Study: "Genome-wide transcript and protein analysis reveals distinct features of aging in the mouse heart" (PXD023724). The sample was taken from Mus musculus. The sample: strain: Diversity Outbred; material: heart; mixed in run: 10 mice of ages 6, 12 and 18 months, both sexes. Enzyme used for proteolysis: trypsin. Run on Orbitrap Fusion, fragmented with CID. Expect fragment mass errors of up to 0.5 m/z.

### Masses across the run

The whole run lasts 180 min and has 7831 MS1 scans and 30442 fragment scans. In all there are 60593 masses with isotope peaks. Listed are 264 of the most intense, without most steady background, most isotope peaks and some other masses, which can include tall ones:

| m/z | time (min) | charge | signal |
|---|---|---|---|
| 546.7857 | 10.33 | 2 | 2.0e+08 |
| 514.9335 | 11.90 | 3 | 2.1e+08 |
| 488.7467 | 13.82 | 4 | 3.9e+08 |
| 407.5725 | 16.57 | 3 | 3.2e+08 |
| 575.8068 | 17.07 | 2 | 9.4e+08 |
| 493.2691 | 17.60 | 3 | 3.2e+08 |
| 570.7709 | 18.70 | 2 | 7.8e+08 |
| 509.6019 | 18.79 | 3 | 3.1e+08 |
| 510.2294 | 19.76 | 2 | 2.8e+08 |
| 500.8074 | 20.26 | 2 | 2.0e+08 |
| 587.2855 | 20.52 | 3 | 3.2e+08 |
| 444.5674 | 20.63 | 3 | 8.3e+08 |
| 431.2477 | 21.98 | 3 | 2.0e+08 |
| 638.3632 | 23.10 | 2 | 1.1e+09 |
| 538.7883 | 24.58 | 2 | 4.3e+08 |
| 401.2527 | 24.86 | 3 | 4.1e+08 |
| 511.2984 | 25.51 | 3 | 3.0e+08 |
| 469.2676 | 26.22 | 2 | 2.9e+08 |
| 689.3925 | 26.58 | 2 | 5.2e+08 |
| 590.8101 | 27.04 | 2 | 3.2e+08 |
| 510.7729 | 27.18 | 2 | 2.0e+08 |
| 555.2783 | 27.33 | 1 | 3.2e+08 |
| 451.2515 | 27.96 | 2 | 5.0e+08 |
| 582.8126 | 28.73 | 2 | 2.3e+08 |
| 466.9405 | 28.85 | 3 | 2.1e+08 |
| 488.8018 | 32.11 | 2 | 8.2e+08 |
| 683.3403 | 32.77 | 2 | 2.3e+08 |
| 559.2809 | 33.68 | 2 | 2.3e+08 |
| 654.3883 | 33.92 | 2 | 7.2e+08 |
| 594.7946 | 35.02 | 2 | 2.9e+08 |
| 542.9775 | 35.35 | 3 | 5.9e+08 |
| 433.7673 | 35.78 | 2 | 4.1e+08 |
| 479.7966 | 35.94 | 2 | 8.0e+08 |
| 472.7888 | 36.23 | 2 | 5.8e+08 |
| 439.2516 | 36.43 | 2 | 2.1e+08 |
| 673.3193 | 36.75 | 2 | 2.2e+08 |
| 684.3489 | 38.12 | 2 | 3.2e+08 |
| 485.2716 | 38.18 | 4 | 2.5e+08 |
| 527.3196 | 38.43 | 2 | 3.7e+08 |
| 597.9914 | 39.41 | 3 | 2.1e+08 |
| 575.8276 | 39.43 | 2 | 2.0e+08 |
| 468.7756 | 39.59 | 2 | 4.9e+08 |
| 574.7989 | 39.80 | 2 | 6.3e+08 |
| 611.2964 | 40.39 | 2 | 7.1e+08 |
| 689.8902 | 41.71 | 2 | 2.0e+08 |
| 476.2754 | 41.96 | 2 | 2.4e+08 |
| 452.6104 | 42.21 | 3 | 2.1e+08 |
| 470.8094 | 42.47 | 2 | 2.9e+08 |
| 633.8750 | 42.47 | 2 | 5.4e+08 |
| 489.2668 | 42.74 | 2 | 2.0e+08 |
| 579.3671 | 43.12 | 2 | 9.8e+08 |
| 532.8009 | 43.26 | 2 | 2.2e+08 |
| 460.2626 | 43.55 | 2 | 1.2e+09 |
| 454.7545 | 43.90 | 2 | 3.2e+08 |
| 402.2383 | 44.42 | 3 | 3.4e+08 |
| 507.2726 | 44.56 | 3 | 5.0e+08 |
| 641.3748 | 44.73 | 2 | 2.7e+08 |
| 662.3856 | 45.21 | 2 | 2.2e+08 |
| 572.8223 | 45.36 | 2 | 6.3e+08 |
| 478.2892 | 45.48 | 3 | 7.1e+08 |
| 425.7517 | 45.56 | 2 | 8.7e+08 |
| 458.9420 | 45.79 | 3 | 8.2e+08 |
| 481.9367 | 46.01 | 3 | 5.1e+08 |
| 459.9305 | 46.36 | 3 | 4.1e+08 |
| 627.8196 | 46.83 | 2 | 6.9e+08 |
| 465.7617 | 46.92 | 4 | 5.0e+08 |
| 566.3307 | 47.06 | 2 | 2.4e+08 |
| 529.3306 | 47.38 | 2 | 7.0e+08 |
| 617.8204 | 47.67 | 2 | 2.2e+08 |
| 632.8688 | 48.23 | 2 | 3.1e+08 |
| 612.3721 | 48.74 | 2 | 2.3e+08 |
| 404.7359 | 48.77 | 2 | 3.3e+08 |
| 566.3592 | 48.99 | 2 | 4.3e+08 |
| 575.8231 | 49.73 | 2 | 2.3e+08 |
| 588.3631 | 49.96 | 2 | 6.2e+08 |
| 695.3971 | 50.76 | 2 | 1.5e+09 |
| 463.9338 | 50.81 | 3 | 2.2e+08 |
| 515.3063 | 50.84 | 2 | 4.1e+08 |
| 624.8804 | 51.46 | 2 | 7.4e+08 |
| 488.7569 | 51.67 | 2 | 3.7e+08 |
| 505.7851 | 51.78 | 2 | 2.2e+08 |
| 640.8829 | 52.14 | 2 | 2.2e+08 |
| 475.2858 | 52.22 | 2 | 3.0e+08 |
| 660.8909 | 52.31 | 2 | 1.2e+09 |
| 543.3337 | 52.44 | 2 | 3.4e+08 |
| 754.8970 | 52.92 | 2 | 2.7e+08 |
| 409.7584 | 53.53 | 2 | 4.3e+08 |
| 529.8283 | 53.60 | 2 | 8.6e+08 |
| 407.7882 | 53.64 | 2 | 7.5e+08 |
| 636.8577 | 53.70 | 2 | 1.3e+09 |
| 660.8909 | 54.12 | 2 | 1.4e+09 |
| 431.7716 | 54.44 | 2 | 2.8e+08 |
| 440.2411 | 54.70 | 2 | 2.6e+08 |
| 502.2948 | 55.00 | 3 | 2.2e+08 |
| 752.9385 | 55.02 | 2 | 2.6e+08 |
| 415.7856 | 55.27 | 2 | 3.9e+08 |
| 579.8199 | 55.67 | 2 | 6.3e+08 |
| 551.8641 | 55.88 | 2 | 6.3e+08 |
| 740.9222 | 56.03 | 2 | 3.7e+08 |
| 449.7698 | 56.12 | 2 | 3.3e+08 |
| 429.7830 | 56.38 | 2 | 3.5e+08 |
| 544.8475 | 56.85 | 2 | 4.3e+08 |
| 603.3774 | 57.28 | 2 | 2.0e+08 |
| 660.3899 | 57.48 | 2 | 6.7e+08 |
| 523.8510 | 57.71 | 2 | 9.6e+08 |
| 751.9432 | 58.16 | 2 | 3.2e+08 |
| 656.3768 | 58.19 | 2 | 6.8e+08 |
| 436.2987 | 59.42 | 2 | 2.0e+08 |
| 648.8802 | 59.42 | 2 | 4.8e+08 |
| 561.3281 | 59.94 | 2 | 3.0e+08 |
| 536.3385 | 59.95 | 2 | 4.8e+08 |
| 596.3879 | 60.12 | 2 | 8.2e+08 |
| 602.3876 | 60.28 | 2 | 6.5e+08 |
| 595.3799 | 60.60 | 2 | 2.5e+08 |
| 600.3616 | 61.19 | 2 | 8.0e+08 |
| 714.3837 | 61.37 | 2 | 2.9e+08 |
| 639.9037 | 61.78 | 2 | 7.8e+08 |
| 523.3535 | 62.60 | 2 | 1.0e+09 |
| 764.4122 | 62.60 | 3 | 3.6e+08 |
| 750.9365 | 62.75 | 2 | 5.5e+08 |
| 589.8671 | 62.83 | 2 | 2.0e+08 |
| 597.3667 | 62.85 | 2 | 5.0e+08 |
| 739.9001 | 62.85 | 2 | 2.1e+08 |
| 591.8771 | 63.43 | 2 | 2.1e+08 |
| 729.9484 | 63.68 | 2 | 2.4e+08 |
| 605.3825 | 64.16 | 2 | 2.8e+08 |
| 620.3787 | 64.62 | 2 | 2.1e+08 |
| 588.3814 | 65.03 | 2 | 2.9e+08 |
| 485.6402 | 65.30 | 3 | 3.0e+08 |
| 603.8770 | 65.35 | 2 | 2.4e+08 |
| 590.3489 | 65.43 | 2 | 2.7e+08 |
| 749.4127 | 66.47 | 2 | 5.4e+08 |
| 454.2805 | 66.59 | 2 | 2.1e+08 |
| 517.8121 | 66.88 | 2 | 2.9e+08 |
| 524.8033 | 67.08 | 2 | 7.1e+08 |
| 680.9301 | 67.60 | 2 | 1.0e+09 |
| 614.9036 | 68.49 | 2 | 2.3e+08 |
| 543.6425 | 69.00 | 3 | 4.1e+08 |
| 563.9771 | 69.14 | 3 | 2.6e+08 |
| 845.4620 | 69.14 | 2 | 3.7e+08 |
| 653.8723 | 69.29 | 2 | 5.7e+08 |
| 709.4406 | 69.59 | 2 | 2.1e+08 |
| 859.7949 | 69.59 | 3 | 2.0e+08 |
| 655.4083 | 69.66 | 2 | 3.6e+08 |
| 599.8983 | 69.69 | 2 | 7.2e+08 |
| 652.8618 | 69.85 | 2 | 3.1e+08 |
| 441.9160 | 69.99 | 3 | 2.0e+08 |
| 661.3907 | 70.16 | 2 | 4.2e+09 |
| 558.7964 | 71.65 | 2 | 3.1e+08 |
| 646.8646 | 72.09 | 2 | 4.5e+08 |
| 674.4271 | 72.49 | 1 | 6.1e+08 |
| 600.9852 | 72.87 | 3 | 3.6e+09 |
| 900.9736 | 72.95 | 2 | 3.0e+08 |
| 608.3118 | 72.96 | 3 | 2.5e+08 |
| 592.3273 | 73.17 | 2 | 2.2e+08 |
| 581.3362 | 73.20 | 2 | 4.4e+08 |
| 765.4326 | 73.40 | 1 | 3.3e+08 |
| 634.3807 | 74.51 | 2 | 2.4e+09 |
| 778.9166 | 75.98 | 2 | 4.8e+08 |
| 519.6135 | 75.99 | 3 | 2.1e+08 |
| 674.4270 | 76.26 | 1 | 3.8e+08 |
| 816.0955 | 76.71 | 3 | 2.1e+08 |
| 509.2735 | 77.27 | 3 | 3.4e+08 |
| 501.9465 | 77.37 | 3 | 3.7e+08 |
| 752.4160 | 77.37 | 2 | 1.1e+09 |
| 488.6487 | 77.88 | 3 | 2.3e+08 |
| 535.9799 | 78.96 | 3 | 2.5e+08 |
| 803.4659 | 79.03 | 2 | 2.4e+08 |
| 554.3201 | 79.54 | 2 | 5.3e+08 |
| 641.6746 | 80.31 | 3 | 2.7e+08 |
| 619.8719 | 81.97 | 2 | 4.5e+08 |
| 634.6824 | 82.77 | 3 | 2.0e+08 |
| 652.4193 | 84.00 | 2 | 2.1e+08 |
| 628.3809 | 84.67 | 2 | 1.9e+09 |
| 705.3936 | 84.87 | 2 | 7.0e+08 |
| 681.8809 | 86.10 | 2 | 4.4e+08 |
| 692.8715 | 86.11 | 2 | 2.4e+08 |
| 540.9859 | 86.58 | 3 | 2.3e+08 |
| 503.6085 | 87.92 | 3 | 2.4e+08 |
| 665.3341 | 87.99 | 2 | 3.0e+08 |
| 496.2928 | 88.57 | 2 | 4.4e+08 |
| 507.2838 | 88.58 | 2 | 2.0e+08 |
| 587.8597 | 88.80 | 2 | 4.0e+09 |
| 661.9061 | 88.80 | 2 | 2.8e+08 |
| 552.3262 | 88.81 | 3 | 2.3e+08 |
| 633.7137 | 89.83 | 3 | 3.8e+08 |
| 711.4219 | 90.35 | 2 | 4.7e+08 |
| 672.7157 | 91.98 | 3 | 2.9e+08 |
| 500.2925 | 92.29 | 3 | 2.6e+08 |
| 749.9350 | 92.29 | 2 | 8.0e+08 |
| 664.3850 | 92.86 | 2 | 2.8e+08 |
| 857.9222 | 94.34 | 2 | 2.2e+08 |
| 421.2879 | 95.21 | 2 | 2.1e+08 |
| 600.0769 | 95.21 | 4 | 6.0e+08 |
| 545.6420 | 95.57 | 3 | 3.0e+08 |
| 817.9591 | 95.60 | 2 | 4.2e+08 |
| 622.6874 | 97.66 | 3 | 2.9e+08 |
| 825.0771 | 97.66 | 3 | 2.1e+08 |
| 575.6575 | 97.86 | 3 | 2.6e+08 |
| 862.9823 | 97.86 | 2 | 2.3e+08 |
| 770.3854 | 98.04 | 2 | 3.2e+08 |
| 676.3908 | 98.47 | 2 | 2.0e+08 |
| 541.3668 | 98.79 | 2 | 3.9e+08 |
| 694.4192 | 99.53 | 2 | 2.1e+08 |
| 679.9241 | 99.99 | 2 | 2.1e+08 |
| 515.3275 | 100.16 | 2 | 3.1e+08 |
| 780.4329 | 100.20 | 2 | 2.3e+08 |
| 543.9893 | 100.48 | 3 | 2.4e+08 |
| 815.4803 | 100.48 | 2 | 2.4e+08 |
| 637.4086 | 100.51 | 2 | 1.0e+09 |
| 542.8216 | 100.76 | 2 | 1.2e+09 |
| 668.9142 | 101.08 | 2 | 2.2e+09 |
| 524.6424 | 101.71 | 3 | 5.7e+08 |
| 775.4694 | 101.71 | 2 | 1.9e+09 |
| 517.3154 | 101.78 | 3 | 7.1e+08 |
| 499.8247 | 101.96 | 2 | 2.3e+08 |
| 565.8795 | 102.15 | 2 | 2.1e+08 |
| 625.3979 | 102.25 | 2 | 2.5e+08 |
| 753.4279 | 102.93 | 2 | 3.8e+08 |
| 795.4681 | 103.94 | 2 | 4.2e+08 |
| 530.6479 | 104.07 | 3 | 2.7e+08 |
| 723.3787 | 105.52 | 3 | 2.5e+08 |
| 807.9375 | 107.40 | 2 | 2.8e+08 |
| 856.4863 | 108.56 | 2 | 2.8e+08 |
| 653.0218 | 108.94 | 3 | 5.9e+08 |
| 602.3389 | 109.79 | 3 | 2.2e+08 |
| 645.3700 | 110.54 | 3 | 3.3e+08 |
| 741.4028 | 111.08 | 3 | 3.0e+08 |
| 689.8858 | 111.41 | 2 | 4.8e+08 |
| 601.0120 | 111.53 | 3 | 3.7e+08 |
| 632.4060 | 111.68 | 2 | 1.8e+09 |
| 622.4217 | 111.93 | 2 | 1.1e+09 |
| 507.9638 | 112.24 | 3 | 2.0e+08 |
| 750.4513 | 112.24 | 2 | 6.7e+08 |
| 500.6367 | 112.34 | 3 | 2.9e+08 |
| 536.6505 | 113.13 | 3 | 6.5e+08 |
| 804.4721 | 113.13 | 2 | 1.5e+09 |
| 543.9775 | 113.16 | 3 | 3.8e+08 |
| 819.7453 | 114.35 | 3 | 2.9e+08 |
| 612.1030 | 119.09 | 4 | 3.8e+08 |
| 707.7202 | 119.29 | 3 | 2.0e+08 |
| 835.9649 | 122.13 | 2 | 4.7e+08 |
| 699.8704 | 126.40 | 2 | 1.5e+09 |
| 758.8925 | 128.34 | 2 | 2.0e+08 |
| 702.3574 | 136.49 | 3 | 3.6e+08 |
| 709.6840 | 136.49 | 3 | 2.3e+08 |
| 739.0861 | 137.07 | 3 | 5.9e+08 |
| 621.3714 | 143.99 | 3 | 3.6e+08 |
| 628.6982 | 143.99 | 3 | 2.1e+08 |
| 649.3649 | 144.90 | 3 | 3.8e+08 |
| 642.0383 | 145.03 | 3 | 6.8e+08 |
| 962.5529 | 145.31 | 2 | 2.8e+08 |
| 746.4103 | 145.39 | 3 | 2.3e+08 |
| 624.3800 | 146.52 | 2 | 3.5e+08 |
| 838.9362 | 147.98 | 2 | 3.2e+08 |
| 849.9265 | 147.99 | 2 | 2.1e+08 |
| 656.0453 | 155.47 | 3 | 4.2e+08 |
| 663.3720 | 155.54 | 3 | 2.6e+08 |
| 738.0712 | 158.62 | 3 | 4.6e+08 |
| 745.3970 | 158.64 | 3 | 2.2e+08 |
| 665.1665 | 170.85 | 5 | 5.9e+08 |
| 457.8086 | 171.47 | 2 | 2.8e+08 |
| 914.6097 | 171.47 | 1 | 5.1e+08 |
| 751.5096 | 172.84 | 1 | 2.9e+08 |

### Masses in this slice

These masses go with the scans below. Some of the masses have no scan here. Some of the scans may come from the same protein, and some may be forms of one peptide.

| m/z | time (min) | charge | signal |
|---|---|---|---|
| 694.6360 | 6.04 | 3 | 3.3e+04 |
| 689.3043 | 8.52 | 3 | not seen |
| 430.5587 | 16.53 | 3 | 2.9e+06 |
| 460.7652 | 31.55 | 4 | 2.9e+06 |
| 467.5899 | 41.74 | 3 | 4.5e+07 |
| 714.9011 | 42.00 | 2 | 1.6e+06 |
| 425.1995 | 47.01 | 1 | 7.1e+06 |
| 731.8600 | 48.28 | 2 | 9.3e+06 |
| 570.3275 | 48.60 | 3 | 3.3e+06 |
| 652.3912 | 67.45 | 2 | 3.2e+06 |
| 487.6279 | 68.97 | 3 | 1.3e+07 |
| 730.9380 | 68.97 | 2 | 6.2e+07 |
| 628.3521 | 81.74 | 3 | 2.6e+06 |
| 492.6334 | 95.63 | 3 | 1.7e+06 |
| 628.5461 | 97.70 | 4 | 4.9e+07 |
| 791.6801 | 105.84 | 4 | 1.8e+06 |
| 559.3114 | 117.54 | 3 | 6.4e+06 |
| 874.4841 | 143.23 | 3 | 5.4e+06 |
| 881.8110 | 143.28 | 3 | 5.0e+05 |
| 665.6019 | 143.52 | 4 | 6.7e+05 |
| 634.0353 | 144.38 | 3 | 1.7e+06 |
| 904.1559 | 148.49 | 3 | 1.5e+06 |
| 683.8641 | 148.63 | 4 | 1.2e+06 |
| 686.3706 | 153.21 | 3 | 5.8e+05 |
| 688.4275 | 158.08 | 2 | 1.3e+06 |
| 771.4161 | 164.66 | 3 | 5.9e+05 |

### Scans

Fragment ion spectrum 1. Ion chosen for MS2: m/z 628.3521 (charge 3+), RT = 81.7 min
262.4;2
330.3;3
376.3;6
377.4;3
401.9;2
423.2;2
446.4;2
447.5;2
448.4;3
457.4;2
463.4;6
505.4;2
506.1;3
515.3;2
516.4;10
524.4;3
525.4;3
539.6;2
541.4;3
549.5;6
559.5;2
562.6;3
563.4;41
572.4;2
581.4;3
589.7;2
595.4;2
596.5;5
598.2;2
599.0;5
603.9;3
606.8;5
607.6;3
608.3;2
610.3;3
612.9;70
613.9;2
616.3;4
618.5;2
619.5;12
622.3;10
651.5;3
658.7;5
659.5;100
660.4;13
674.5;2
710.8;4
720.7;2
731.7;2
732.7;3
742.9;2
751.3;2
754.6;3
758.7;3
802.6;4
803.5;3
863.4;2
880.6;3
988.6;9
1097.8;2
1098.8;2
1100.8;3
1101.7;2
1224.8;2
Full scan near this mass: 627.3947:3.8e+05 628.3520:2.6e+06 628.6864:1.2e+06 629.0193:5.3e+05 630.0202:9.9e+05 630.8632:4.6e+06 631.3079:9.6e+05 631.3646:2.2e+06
Identified fragments: 463.4 y2+ +SK[TMT6plex], 562.6 y3+ +V, 659.5 y4+ +P, 758.7 y5+ +V, 448.4 y6++ +H, 506.1 y7++ +D, 541.4 y8++ +A, 599.0 y9++ +D, 802.6 b5+, 988.6 b7+ +AD, 563.4 b8++ +H, 612.9 b9++ +V, 754.6 b12++ +PVS, 446.4 y2-NH3+, 622.3 p-H2O+++, 660.4 y4+ iso1
Proposed peptide: [TMT6plex]-VNMLDADHVPVSK[TMT6plex], probability 99%
Source protein: Plakophilin-2 (Pkp2, Q9CQ73)

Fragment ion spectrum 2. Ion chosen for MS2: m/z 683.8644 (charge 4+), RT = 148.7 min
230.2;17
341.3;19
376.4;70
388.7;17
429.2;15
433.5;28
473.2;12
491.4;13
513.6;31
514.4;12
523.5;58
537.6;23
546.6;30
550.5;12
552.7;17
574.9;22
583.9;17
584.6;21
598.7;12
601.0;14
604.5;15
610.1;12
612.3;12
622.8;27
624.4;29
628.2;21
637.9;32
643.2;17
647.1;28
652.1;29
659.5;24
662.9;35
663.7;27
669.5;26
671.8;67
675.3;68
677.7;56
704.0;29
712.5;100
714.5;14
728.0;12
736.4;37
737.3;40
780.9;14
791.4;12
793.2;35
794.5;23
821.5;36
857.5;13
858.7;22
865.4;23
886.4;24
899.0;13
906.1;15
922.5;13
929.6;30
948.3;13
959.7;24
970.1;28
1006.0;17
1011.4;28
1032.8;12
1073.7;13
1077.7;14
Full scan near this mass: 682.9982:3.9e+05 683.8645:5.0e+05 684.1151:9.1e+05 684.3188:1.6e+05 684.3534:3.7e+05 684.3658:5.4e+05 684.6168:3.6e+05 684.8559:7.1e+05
Identified fragments: nothing assigned
Proposed peptide: no confident match

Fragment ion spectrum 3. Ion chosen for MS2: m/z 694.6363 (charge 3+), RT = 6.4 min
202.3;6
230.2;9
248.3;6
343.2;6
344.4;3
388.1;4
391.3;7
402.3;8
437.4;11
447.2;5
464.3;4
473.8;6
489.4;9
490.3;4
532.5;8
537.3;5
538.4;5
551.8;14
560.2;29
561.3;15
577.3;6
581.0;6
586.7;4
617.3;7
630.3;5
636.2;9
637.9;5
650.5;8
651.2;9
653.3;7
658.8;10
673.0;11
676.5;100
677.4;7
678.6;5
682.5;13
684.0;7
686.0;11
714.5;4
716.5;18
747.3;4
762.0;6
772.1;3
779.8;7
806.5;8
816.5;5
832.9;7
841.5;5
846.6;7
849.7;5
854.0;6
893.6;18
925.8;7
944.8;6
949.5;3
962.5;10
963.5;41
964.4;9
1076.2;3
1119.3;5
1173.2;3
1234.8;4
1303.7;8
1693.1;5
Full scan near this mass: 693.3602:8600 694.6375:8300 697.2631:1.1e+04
Identified fragments: 537.3 y4+, 651.2 y5+ +N, 893.6 y7+ +NQ, 447.2 y7++, 617.3 y10++ +NPE, 762.0 y13++ +DSS, 963.5 b7+, 1303.7 b10+ +PEN, 716.5 b11++ +Q, 560.2 b3+ or y9++, 964.4 b7+ iso1
Proposed peptide: [TMT6plex]-ENSDSSNPENQNM[Oxidation]NTR, probability 99%
Source protein: Protein phosphatase 1 regulatory subunit 3A (Ppp1r3a, Q99MR9)

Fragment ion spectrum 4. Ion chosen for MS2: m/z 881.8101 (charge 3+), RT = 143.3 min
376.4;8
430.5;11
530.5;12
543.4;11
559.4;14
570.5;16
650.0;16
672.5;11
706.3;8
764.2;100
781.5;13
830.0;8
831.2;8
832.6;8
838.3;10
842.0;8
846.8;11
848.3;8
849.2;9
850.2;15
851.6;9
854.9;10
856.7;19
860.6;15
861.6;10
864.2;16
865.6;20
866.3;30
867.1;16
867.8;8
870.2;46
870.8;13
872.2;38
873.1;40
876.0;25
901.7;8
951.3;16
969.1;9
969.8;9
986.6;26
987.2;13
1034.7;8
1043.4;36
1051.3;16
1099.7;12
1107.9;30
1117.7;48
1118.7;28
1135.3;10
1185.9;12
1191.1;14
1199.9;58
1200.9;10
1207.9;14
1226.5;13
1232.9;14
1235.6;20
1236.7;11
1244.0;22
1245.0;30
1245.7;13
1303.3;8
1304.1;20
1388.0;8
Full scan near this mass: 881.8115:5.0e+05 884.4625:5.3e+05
Identified fragments: nothing assigned
Proposed peptide: unknown

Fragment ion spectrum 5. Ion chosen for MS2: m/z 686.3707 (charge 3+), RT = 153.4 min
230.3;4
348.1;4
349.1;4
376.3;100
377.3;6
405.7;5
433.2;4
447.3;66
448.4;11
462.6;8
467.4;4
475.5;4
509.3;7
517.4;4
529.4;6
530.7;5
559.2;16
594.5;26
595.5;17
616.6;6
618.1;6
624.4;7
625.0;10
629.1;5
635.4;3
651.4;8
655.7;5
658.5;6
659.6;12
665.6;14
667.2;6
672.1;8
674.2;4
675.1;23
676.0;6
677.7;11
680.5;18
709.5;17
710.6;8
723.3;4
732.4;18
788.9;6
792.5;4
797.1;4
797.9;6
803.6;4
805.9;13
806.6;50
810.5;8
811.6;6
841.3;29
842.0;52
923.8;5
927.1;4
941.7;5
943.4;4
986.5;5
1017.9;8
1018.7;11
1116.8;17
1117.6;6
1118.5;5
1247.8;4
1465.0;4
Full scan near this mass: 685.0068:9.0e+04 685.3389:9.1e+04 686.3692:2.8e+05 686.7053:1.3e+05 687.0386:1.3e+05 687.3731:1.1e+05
Identified fragments: 376.3 y1+ +K[TMT6plex], 447.3 y2+ +A, 594.5 y3+ +F, 709.5 y4+ +D, 810.5 y5+ +T, 941.7 y6+ +M, 529.4 b3+ +[TMT6plex]-SLV, 658.5 b4+ +E, 509.3 b7++ +PDF, 1116.8 b8+ +V, 559.2 b8++, 1247.8 b9+ +M, 624.4 b9++, 675.1 b10++ +T, 732.4 b11++ +D, 841.3 b13++ +FA, 792.5 y5-H2O+, 797.1 b12-H2O++, 805.9 b12++ or y12-H2O++, 680.5 p-H2O+++, 377.3 y1+ iso1, 448.4 y2+ iso1, 710.6 y4+ iso1, 1117.6 b8+ iso1
Proposed peptide: [TMT6plex]-SLVEPDFVMTDFAK[TMT6plex], probability 99%
Source protein: Ubiquitin-like modifier-activating enzyme 1 (Uba1, Q02053)

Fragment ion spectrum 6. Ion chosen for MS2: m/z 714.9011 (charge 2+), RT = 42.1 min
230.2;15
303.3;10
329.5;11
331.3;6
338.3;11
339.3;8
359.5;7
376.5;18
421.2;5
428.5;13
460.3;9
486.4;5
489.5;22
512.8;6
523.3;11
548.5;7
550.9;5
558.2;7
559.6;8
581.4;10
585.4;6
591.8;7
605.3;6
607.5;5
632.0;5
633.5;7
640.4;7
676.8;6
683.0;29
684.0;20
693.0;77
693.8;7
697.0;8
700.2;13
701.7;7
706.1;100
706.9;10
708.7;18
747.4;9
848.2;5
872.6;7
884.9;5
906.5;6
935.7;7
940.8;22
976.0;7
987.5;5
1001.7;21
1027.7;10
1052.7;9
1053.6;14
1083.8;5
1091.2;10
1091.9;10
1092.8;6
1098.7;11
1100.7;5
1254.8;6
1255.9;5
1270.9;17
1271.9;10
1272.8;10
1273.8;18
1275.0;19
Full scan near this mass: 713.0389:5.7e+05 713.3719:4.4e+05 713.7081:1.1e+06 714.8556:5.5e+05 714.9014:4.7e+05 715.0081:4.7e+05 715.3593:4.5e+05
Identified fragments: 376.5 y1+ +K[TMT6plex], 489.5 y2+ +L, 935.7 y6+, 1098.7 y7+ +Y, 331.3 b1+ +[TMT6plex]-T, 581.4 b3+ +YS, 1053.6 b7+, 359.5 y1-NH3+, 303.3 a1+, 706.1 p-H2O++
Proposed peptide: [TMT6plex]-TYSTEELK[TMT6plex], probability 99%
Source protein: E3 ubiquitin-protein ligase RNF213 (Rnf213, E9Q555)

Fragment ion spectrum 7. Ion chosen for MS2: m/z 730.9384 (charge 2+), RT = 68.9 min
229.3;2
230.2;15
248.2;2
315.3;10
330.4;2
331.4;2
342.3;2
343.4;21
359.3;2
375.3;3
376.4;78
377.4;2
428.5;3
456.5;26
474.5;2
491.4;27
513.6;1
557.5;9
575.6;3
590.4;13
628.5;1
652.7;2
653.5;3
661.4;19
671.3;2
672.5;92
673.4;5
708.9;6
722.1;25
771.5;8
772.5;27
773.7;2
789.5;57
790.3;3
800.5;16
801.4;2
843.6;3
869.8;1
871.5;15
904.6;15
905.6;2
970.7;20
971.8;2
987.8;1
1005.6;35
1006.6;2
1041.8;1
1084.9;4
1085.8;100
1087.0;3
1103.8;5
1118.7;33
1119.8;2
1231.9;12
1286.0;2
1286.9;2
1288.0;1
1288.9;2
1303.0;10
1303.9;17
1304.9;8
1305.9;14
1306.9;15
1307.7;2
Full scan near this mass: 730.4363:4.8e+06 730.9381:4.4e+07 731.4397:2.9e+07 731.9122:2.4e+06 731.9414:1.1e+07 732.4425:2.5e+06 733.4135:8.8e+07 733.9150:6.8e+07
Identified fragments: 376.4 y1+ +K[TMT6plex], 491.4 y2+ +D, 590.4 y3+ +V, 661.4 y4+ +A, 789.5 y5+ +Q, 904.6 y6+ +D, 1005.6 y7+ +T, 1118.7 y8+ +L, 343.4 b1+ +[TMT6plex]-L, 456.5 b2+ +L, 557.5 b3+ +T, 672.5 b4+ +D, 800.5 b5+ +Q, 871.5 b6+ +A, 970.7 b7+ +V, 1085.8 b8+ +D, 771.5 y5-H2O+, 772.5 y5-NH3+, 315.3 a1+, 428.5 a2+, 843.6 a6+, 722.1 p-H2O++, 377.4 y1+ iso1, 673.4 b4+ iso1, 773.7 y5-NH3+ iso1, 801.4 b5+ iso1, 905.6 y6+ iso1, 971.8 b7+ iso1, 1006.6 y7+ iso1, 1087.0 b8+ iso1, 1119.8 y8+ iso1
Proposed peptide: [TMT6plex]-LLTDQAVDK[TMT6plex], probability 99%
Source protein: Pregnancy zone protein (Pzp, Q61838)

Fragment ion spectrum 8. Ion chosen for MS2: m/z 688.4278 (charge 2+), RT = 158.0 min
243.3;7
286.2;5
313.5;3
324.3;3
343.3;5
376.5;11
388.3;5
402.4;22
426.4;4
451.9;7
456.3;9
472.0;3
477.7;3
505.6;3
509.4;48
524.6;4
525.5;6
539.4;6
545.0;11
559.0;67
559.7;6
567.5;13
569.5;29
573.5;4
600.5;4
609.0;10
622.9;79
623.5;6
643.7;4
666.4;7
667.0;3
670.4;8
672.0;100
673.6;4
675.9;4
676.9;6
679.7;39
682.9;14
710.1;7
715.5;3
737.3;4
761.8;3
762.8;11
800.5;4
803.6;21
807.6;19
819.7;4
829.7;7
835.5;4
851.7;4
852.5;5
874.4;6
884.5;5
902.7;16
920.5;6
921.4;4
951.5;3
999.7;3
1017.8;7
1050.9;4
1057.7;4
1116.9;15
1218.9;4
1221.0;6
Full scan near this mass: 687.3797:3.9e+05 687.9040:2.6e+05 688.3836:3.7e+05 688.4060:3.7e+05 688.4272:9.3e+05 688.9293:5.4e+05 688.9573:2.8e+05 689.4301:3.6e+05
Identified fragments: 573.5 y5+, 807.6 y7+ +PH, 920.5 y8+ +L, 343.3 b1+ +[TMT6plex]-L, 569.5 b3+ +IL, 803.6 b5+ +PH, 402.4 b5++, 902.7 b6+ +V, 1017.8 b7+ +D, 509.4 b7++, 1116.9 b8+ +V, 559.0 b8++, 622.9 b9++ +Q, 884.5 b6-H2O+, 999.7 b7-H2O+, 456.3 b2+ or y4-H2O+, 679.7 p-H2O++, 921.4 y8+ iso1
Proposed peptide: [TMT6plex]-LILPHVDVQL, probability 99%
Source protein: Isocitrate dehydrogenase [NADP], mitochondrial (Idh2, P54071)

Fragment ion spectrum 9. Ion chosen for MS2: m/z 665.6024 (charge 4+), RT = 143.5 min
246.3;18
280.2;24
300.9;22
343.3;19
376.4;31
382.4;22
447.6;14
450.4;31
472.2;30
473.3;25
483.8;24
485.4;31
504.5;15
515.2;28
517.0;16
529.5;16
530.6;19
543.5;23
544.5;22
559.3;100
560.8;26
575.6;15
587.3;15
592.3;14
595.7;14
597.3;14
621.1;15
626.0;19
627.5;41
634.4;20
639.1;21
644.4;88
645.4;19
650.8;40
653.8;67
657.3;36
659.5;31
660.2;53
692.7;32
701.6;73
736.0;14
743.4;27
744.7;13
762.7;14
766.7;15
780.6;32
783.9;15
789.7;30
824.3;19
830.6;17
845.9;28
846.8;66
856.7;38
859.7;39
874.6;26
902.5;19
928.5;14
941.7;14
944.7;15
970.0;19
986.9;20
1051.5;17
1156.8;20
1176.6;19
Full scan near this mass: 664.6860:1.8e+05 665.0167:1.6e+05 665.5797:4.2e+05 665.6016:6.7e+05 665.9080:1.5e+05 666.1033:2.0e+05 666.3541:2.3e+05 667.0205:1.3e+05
Identified fragments: 246.3 y2+ +AR, 559.3 y5+ +PSE, 280.2 y5++, 743.4 y7+ +AL, 472.2 y9++ +SL, 692.7 y13++, 789.7 y15++ +GH, 845.9 y16++ +L, 543.5 b3+ +[TMT6plex]-TVL, 1051.5 b18++, 941.7 a7+, 856.7 y8+ or b6+, 902.5 y17++ or b15++
Proposed peptide: [TMT6plex]-TVLGQQILGHLDSSSLALPSEAR with a calcium ion in place of two protons (+37.947 Da) (unlocalised), probability 90%
Source protein: Plakophilin-2 (Pkp2, Q9CQ73)

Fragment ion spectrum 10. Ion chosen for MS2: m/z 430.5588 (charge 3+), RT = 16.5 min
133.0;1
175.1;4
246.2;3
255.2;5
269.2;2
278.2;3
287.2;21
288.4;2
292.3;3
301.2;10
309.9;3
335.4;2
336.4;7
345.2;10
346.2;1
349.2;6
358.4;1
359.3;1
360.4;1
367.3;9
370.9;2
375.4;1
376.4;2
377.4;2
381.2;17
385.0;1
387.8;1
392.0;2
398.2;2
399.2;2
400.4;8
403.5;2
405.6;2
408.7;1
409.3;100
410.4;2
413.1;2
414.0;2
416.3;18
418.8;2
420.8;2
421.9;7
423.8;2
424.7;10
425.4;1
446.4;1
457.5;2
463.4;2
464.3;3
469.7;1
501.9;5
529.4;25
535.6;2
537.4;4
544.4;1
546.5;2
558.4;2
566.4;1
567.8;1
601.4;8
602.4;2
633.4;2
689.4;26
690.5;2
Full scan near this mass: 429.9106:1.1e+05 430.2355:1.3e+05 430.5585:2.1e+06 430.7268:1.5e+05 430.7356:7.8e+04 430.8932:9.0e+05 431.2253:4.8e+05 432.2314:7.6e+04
Identified fragments: 175.1 y1+ +R, 416.3 y3+ +QI, 529.4 y4+ +I, 689.4 y5+ +C[Carbamidomethyl], 345.2 y5++, 464.3 b2+ +[TMT6plex]-M[Oxidation]S, 601.4 b3+ +H, 301.2 b3++, 381.2 b4++ +C[Carbamidomethyl], 501.9 b6++ +IQ, 349.2 a1+, 424.7 p-H2O+++, 602.4 b3+ iso1, 690.5 y5+ iso1
Proposed peptide: [TMT6plex]-M[Oxidation]SHC[Carbamidomethyl]IQIR, probability 99%
Source protein: Pregnancy zone protein (Pzp, Q61838)

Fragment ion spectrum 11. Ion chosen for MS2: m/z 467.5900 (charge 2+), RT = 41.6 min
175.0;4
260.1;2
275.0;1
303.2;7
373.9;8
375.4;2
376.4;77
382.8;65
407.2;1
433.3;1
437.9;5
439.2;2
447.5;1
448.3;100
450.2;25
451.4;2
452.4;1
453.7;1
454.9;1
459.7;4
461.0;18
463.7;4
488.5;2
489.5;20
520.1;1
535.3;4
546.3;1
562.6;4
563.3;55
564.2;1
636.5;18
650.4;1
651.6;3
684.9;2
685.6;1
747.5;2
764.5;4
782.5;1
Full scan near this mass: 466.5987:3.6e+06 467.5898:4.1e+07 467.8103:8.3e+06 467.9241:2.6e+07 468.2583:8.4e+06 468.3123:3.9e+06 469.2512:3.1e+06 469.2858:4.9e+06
Identified fragments: nothing assigned
Proposed peptide: no peptide assigned

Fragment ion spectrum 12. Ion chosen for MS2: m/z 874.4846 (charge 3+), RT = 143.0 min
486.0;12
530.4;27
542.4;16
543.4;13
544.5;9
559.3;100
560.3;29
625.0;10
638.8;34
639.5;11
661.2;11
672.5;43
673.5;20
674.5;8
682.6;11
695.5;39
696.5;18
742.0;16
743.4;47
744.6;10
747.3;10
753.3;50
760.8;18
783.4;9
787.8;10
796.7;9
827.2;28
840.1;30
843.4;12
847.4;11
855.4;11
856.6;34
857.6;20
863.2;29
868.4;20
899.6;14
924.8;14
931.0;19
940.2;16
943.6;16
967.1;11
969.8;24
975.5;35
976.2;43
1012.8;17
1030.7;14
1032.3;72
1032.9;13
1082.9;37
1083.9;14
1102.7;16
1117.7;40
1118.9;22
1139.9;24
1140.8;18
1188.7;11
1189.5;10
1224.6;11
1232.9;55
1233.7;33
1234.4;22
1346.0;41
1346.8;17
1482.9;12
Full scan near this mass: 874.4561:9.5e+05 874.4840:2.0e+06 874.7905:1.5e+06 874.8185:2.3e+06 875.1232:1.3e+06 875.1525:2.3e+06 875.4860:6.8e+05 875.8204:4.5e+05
Compared with scan 9, the neutral mass is about 37.95 Da lighter. Shared peaks include scan 9's y5+ and y7+. Shifted by that mass, divided by the ion's charge: that scan's b18++ to 1032.3, y16++ to 827.2.
Identified fragments: 559.3 y5+, 672.5 y6+ +L, 743.4 y7+ +A, 943.6 y9+ +SL, 1030.7 y10+ +S, 1117.7 y11+ +S, 1232.9 y12+ +D, 1346.0 y13+ +L, 1482.9 y14+ +H, 742.0 y14++, 827.2 y16++ +LG, 969.8 b7+, 1082.9 b8+ +L, 1139.9 b9+ +G, 638.8 b10++ +H, 695.5 b11++ +L, 753.3 b12++ +D, 796.7 b13++ +S, 840.1 b14++ +S, 940.2 b16++ +SL, 975.5 b17++ +A, 1032.3 b18++ +L, 1188.7 b21++ +PSE, 1224.6 b22++ +A, 787.8 b13-H2O++, 856.6 y8+ or b6+, 560.3 y5+ iso1, 744.6 y7+ iso1, 1083.9 b8+ iso1, 1140.8 b9+ iso1, 1346.8 y13+ iso1
Proposed peptide: [TMT6plex]-TVLGQQILGHLDSSSLALPSEAR, probability 99%
Source protein: Plakophilin-2 (Pkp2, Q9CQ73)

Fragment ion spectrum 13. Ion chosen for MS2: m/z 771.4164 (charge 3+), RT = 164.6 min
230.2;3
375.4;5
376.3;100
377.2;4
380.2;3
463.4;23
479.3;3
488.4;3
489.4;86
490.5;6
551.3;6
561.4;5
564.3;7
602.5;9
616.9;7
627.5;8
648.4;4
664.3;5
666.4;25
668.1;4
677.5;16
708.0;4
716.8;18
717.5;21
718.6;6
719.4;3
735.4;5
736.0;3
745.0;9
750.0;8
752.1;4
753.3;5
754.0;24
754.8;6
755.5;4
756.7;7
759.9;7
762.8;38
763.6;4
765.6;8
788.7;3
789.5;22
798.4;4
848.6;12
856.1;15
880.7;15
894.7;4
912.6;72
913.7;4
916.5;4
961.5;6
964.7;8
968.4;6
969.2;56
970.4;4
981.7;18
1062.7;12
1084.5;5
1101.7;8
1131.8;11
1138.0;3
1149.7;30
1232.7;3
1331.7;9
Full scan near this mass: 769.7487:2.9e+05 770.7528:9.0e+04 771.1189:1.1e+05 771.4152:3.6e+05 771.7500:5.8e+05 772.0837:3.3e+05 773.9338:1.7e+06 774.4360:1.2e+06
Identified fragments: 376.3 y1+ +K[TMT6plex], 489.4 y2+ +I, 602.5 y3+ +I, 717.5 y4+ +D, 880.7 y5+ +Y, 981.7 y6+ +T, 627.5 b4+, 1101.7 b8+, 551.3 b8++, 1232.7 b9+ +M, 616.9 b9++, 1331.7 b10+ +V, 666.4 b10++, 716.8 b11++ +T, 798.4 b12++ +Y, 856.1 b13++ +D, 912.6 b14++ +I, 969.2 b15++ +I, 964.7 y6-NH3+, 1062.7 y7-H2O+, 708.0 b11-H2O++, 789.5 b12-H2O++, 377.2 y1+ iso1, 490.5 y2+ iso1, 718.6 y4+ iso1
Proposed peptide: [TMT6plex]-NAIVNC[Carbamidomethyl]AEMVTYDIIK[TMT6plex], probability 99%
Source protein: Putative mitochondrial transporter UCP3 (Ucp3, P56501)

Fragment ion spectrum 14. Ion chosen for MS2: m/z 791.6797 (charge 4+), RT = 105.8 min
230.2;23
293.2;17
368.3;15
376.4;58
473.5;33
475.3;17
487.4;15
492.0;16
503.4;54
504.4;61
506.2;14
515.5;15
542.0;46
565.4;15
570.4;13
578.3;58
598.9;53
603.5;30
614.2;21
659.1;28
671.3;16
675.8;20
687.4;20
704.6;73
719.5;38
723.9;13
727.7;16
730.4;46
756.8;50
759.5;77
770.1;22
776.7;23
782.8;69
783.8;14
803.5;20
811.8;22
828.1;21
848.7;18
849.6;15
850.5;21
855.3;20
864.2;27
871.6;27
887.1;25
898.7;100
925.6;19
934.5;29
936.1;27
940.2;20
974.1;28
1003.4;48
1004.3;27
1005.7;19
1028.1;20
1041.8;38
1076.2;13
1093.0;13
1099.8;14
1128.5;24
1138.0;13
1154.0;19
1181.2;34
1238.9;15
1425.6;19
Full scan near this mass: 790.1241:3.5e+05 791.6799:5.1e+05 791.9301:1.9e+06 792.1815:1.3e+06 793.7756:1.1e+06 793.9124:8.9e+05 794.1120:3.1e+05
Identified fragments: 376.4 y1+ +K[TMT6plex], 504.4 y2+ +Q, 603.5 y3+ +V, 704.6 y4+ +T, 803.5 y5+ +V, 719.5 y11++, 756.8 y16+++, 570.4 b3+ +[TMT6plex]-VLQ, 864.2 b10++, 1138.0 b15++, 1181.2 b16++ +S, 487.4 y2-NH3+, 687.4 y4-NH3+, 671.3 y10++ or y14+++
Proposed peptide: [TMT6plex]-VLQYYQESEK[TMT6plex]PEELGSVTVQK[TMT6plex] and a sodium ion in place of a proton (+21.982 Da), position not fixed by the fragments, probability 90%
Source protein: Mitochondrial carrier homolog 2 (Mtch2, Q791V5)

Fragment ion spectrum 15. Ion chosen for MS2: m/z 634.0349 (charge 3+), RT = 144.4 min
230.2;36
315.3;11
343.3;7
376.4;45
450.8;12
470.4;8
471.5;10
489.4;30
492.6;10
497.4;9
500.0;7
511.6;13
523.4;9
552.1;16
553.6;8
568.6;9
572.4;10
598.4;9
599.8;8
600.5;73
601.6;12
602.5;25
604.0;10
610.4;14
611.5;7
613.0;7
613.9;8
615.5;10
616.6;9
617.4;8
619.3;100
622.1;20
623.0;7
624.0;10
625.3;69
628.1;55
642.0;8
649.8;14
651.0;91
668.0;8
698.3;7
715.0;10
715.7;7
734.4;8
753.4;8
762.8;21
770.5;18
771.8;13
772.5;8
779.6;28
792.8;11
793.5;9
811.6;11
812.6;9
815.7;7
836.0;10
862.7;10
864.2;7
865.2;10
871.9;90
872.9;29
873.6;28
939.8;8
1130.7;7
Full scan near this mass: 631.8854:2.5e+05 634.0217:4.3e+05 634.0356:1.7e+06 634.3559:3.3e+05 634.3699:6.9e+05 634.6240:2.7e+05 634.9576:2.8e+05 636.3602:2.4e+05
Identified fragments: nothing assigned
Proposed peptide: unknown

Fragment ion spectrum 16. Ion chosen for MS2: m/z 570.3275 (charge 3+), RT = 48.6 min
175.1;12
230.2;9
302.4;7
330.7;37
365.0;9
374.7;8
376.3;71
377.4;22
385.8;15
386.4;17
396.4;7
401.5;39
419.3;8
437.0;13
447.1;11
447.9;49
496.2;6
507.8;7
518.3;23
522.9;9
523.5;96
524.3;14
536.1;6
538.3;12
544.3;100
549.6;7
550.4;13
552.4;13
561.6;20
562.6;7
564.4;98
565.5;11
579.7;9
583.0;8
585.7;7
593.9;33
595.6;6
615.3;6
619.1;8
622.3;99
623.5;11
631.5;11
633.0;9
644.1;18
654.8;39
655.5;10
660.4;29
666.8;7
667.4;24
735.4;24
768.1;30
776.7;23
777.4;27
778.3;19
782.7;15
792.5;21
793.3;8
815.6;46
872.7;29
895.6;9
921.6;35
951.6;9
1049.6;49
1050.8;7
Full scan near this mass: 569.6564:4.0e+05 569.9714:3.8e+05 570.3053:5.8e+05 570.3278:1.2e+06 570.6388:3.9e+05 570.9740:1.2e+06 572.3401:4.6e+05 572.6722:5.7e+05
Identified fragments: nothing assigned
Proposed peptide: not identified

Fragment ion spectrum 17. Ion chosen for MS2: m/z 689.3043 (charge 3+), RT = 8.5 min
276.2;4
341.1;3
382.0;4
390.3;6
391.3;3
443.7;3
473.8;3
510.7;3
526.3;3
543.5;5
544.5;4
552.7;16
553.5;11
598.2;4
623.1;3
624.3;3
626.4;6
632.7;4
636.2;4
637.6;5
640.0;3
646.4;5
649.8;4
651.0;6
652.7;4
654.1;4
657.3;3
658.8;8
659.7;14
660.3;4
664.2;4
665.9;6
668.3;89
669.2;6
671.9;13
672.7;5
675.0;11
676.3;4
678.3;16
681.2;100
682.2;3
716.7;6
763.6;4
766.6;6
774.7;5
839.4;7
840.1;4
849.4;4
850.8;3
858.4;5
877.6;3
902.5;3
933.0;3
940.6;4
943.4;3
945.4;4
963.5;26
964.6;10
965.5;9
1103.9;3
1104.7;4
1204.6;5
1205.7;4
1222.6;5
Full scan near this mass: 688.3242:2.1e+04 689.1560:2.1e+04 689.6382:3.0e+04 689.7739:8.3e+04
Identified fragments: 276.2 y2+ +TR, 390.3 y3+ +N, 552.7 y9++, 849.4 b6+, 963.5 b7+ +N, 657.3 b4-H2O+, 964.6 b7+ iso1
Proposed peptide: [TMT6plex]-ENSDSSNPENQNMNTR, probability 90%
Source protein: Protein phosphatase 1 regulatory subunit 3A (Ppp1r3a, Q99MR9)

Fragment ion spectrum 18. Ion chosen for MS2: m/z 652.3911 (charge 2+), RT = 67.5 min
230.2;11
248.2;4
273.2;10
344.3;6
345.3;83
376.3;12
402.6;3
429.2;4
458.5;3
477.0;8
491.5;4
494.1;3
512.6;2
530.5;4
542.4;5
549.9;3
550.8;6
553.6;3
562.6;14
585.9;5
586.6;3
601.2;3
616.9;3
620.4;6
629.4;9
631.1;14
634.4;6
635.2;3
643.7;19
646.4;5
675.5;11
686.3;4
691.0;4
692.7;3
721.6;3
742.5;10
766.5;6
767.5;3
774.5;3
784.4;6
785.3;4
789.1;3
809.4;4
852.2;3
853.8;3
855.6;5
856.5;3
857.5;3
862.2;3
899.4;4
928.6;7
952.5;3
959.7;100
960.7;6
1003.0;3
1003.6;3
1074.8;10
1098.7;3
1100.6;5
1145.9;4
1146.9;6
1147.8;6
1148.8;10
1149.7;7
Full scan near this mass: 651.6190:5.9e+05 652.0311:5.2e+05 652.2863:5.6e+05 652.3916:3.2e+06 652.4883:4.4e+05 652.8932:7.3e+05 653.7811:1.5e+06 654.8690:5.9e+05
Identified fragments: 376.3 y1+ +K[TMT6plex], 562.6 y2+ +W, 675.5 y3+ +I, 774.5 y4+ +V, 959.7 y6+ +GQ, 345.3 b1+ +[TMT6plex]-N[Deamidated], 530.5 b3+ +GQ, 629.4 b4+ +V, 742.5 b5+ +I, 928.6 b6+ +W, 643.7 p-H2O++, 960.7 y6+ iso1
Proposed peptide: [TMT6plex]-N[Deamidated]GQVIWK[TMT6plex], probability 95%
Source protein: Translation initiation factor IF-2, mitochondrial (Mtif2, Q91YJ5)

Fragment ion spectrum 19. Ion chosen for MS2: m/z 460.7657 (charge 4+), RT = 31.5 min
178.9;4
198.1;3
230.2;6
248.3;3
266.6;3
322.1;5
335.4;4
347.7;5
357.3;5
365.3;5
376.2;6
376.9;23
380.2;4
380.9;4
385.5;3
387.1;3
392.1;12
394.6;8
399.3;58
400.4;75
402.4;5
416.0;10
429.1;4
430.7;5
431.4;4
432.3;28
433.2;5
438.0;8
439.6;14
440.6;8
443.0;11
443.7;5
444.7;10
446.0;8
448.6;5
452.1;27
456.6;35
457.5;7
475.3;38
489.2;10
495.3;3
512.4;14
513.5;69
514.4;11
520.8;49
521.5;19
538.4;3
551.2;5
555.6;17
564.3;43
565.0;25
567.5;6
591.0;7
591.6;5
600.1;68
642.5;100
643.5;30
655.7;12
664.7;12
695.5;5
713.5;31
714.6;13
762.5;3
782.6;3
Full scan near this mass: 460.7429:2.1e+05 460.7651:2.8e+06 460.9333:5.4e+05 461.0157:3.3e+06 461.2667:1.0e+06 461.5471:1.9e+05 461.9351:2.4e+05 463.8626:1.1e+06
Identified fragments: 376.2 y1+ +K[TMT6plex], 399.3 y5++, 520.8 y7++ +QD, 564.3 y8++ +S, 376.9 y8+++, 600.1 y9++ +A, 664.7 y10++ +E, 513.5 b3+ +[TMT6plex]-GLL, 642.5 b4+ +E, 713.5 b5+ +A, 489.2 b12+++, 695.5 b5-H2O+, 400.4 b2+ or y9+++, 456.6 p-H2O++++, 514.4 b3+ iso1, 643.5 b4+ iso1, 714.6 b5+ iso1
Proposed peptide: [TMT6plex]-GLLEASQDGAHRK[TMT6plex], probability 99%
Source protein: Protein-cysteine N-palmitoyltransferase HHAT-like protein (Hhatl, Q9D1G3)

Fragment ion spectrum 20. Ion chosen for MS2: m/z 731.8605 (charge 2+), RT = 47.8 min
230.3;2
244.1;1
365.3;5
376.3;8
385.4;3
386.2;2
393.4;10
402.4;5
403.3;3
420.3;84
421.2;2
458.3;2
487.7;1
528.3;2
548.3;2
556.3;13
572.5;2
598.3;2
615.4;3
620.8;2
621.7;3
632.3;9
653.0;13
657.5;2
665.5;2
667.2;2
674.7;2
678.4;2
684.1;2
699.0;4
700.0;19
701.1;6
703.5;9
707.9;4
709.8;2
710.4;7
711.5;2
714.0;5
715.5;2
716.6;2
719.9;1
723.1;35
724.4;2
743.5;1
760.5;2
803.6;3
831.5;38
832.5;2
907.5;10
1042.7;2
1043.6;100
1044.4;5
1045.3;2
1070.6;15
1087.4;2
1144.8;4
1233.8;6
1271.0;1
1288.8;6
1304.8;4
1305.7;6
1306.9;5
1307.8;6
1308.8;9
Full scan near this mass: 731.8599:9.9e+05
Identified fragments: 420.3 y4+, 632.3 y6+ +PD, 907.5 y8+ +FQ, 1070.6 y9+ +Y, 393.4 b1+ +[TMT6plex]-Y, 556.3 b2+ +Y, 703.5 b3+ +F, 831.5 b4+ +Q, 1043.6 b6+ +PD, 1144.8 b7+ +T, 1288.8 b9+ +GS, 402.4 y4-H2O+, 615.4 y6-NH3+, 365.3 a1+, 528.3 a2+, 803.6 a4+, 723.1 p-H2O++, 421.2 y4+ iso1, 832.5 b4+ iso1, 1044.4 b6+ iso1
Proposed peptide: [TMT6plex]-YYFQPDTGSR, probability 99%
Source protein: a variant or close relative of Collagen alpha-6(VI) chain (Col6a6, Q8C6K9)

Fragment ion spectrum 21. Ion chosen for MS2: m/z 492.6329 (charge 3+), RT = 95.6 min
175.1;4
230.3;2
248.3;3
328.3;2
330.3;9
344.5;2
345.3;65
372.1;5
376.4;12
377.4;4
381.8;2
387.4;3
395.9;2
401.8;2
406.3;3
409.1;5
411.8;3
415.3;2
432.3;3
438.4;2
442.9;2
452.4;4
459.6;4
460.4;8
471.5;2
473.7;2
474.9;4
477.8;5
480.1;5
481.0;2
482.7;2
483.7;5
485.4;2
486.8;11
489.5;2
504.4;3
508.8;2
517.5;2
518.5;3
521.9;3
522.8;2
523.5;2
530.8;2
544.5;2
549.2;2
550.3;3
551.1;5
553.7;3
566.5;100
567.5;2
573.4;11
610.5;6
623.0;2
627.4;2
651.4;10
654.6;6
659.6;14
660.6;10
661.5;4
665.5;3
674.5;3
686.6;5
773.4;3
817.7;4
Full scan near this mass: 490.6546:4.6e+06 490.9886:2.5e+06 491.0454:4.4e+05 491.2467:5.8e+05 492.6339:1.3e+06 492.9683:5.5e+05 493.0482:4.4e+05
Identified fragments: 175.1 y1+ +R, 345.3 y3+ +LG, 460.4 y4+ +D, 573.4 y5+ +I, 686.6 y6+ +L, 627.4 b3+ +[TMT6plex]-RLQ, 566.5 b7++, 651.4 b9++ +LG, 471.5 a2+, 486.8 p-H2O+++
Proposed peptide: [TMT6plex]-RLQYLIDLGR, probability 99%
Source protein: Large ribosomal subunit protein uL15m (Mrpl15, Q9CPR5)

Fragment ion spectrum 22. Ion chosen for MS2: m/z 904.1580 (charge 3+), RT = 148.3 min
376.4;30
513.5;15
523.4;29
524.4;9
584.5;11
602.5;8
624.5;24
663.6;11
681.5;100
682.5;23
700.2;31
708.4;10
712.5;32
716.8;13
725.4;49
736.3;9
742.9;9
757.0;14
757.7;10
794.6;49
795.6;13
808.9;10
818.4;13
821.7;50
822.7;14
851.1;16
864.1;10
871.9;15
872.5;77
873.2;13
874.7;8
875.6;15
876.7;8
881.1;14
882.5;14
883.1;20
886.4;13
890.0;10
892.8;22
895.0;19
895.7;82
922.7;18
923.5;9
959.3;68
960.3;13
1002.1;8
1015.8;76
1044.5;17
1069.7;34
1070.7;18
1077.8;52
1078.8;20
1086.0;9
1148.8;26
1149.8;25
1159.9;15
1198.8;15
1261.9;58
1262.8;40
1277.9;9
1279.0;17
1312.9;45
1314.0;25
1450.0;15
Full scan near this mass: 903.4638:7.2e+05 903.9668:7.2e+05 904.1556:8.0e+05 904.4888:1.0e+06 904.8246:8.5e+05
Identified fragments: 376.4 y1+ +K[TMT6plex], 523.4 y2+ +F, 624.5 y3+ +T, 681.5 y4+ +G, 794.6 y5+ +L, 922.7 y6+ +Q, 1069.7 y7+ +F, 1198.8 y8+ +E, 1312.9 y9+ +N, 1450.0 y10+ +H, 725.4 y10++, 513.5 b3+ +[TMT6plex]-VAL, 584.5 b4+ +A, 712.5 b5+ +Q, 875.6 b6+ +Y, 1077.8 b8+ +SD, 1148.8 b9+ +A, 1261.9 b10+ +L, 700.2 b11++ +H, 757.0 b12++ +N, 821.7 b13++ +E, 895.0 b14++ +F, 959.3 b15++ +Q, 1015.8 b16++ +L, 1044.5 b17++ +G, 663.6 y4-H2O+, 524.4 y2+ iso1, 682.5 y4+ iso1, 795.6 y5+ iso1, 876.7 b6+ iso1, 923.5 y6+ iso1, 1070.7 y7+ iso1, 1078.8 b8+ iso1, 1262.8 b10+ iso1, 1314.0 y9+ iso1
Proposed peptide: [TMT6plex]-VALAQYSDALHNEFQLGTFK[TMT6plex], probability 99%
Source protein: Collagen alpha-6(VI) chain (Col6a6, Q8C6K9) (or a close relative)

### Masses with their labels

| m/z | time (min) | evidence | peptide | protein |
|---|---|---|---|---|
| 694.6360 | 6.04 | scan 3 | [TMT6plex]-ENSDSSNPENQNM[Oxidation]NTR | Ppp1r3a |
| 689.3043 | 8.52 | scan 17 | [TMT6plex]-ENSDSSNPENQNMNTR | Ppp1r3a |
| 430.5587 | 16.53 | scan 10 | [TMT6plex]-M[Oxidation]SHC[Carbamidomethyl]IQIR | Pzp |
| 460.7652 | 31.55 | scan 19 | [TMT6plex]-GLLEASQDGAHRK[TMT6plex] | Hhatl |
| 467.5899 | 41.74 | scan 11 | unknown | - |
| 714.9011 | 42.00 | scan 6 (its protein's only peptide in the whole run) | [TMT6plex]-TYSTEELK[TMT6plex] | Rnf213 (rests on one peptide) |
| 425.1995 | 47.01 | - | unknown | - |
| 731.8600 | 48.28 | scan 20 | [TMT6plex]-YYFQPDTGSR | a variant or close relative of Col6a6 |
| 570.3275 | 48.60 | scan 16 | unknown | - |
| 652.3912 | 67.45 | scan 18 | [TMT6plex]-N[Deamidated]GQVIWK[TMT6plex] | Mtif2 |
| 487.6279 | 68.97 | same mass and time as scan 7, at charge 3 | [TMT6plex]-LLTDQAVDK[TMT6plex] | Pzp |
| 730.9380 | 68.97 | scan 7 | [TMT6plex]-LLTDQAVDK[TMT6plex] | Pzp |
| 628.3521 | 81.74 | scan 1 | [TMT6plex]-VNMLDADHVPVSK[TMT6plex] | Pkp2 |
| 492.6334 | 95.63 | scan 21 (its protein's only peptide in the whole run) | [TMT6plex]-RLQYLIDLGR | Mrpl15 (rests on one peptide) |
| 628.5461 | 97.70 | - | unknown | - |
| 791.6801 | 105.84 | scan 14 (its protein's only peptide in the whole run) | [TMT6plex]-VLQYYQESEK[TMT6plex]PEELGSVTVQK[TMT6plex], carrying a sodium ion in place of a proton (+21.982 Da) at an undetermined site | Mtch2 (rests on one peptide) |
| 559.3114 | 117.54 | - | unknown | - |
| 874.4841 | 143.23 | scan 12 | [TMT6plex]-TVLGQQILGHLDSSSLALPSEAR | Pkp2 |
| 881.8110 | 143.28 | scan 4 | unknown | - |
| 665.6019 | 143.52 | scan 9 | [TMT6plex]-TVLGQQILGHLDSSSLALPSEAR plus a calcium ion in place of two protons (+37.947 Da), site not determined | Pkp2 |
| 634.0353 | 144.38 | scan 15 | unknown | - |
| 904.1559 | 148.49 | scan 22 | [TMT6plex]-VALAQYSDALHNEFQLGTFK[TMT6plex] | Col6a6 (or a close relative) |
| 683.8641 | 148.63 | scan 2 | unknown | - |
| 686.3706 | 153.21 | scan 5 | [TMT6plex]-SLVEPDFVMTDFAK[TMT6plex] | Uba1 |
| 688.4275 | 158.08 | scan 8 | [TMT6plex]-LILPHVDVQL | Idh2 |
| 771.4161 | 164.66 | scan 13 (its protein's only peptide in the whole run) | [TMT6plex]-NAIVNC[Carbamidomethyl]AEMVTYDIIK[TMT6plex] | Ucp3 (rests on one peptide) |

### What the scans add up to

- Scans 1, 9 and 12: 2 peptides of Plakophilin-2 (Pkp2, Q9CQ73). These scans cover residues 15-37 and 315-327 of its 795 residues.
- Scans 7 and 10: 2 peptides of Pregnancy zone protein (Pzp, Q61838). These scans cover residues 73-81 and 830-837 of its 1495 residues.
- Scans 20 and 22: 2 peptides of Collagen alpha-6(VI) chain (Col6a6, Q8C6K9) or of its close relatives.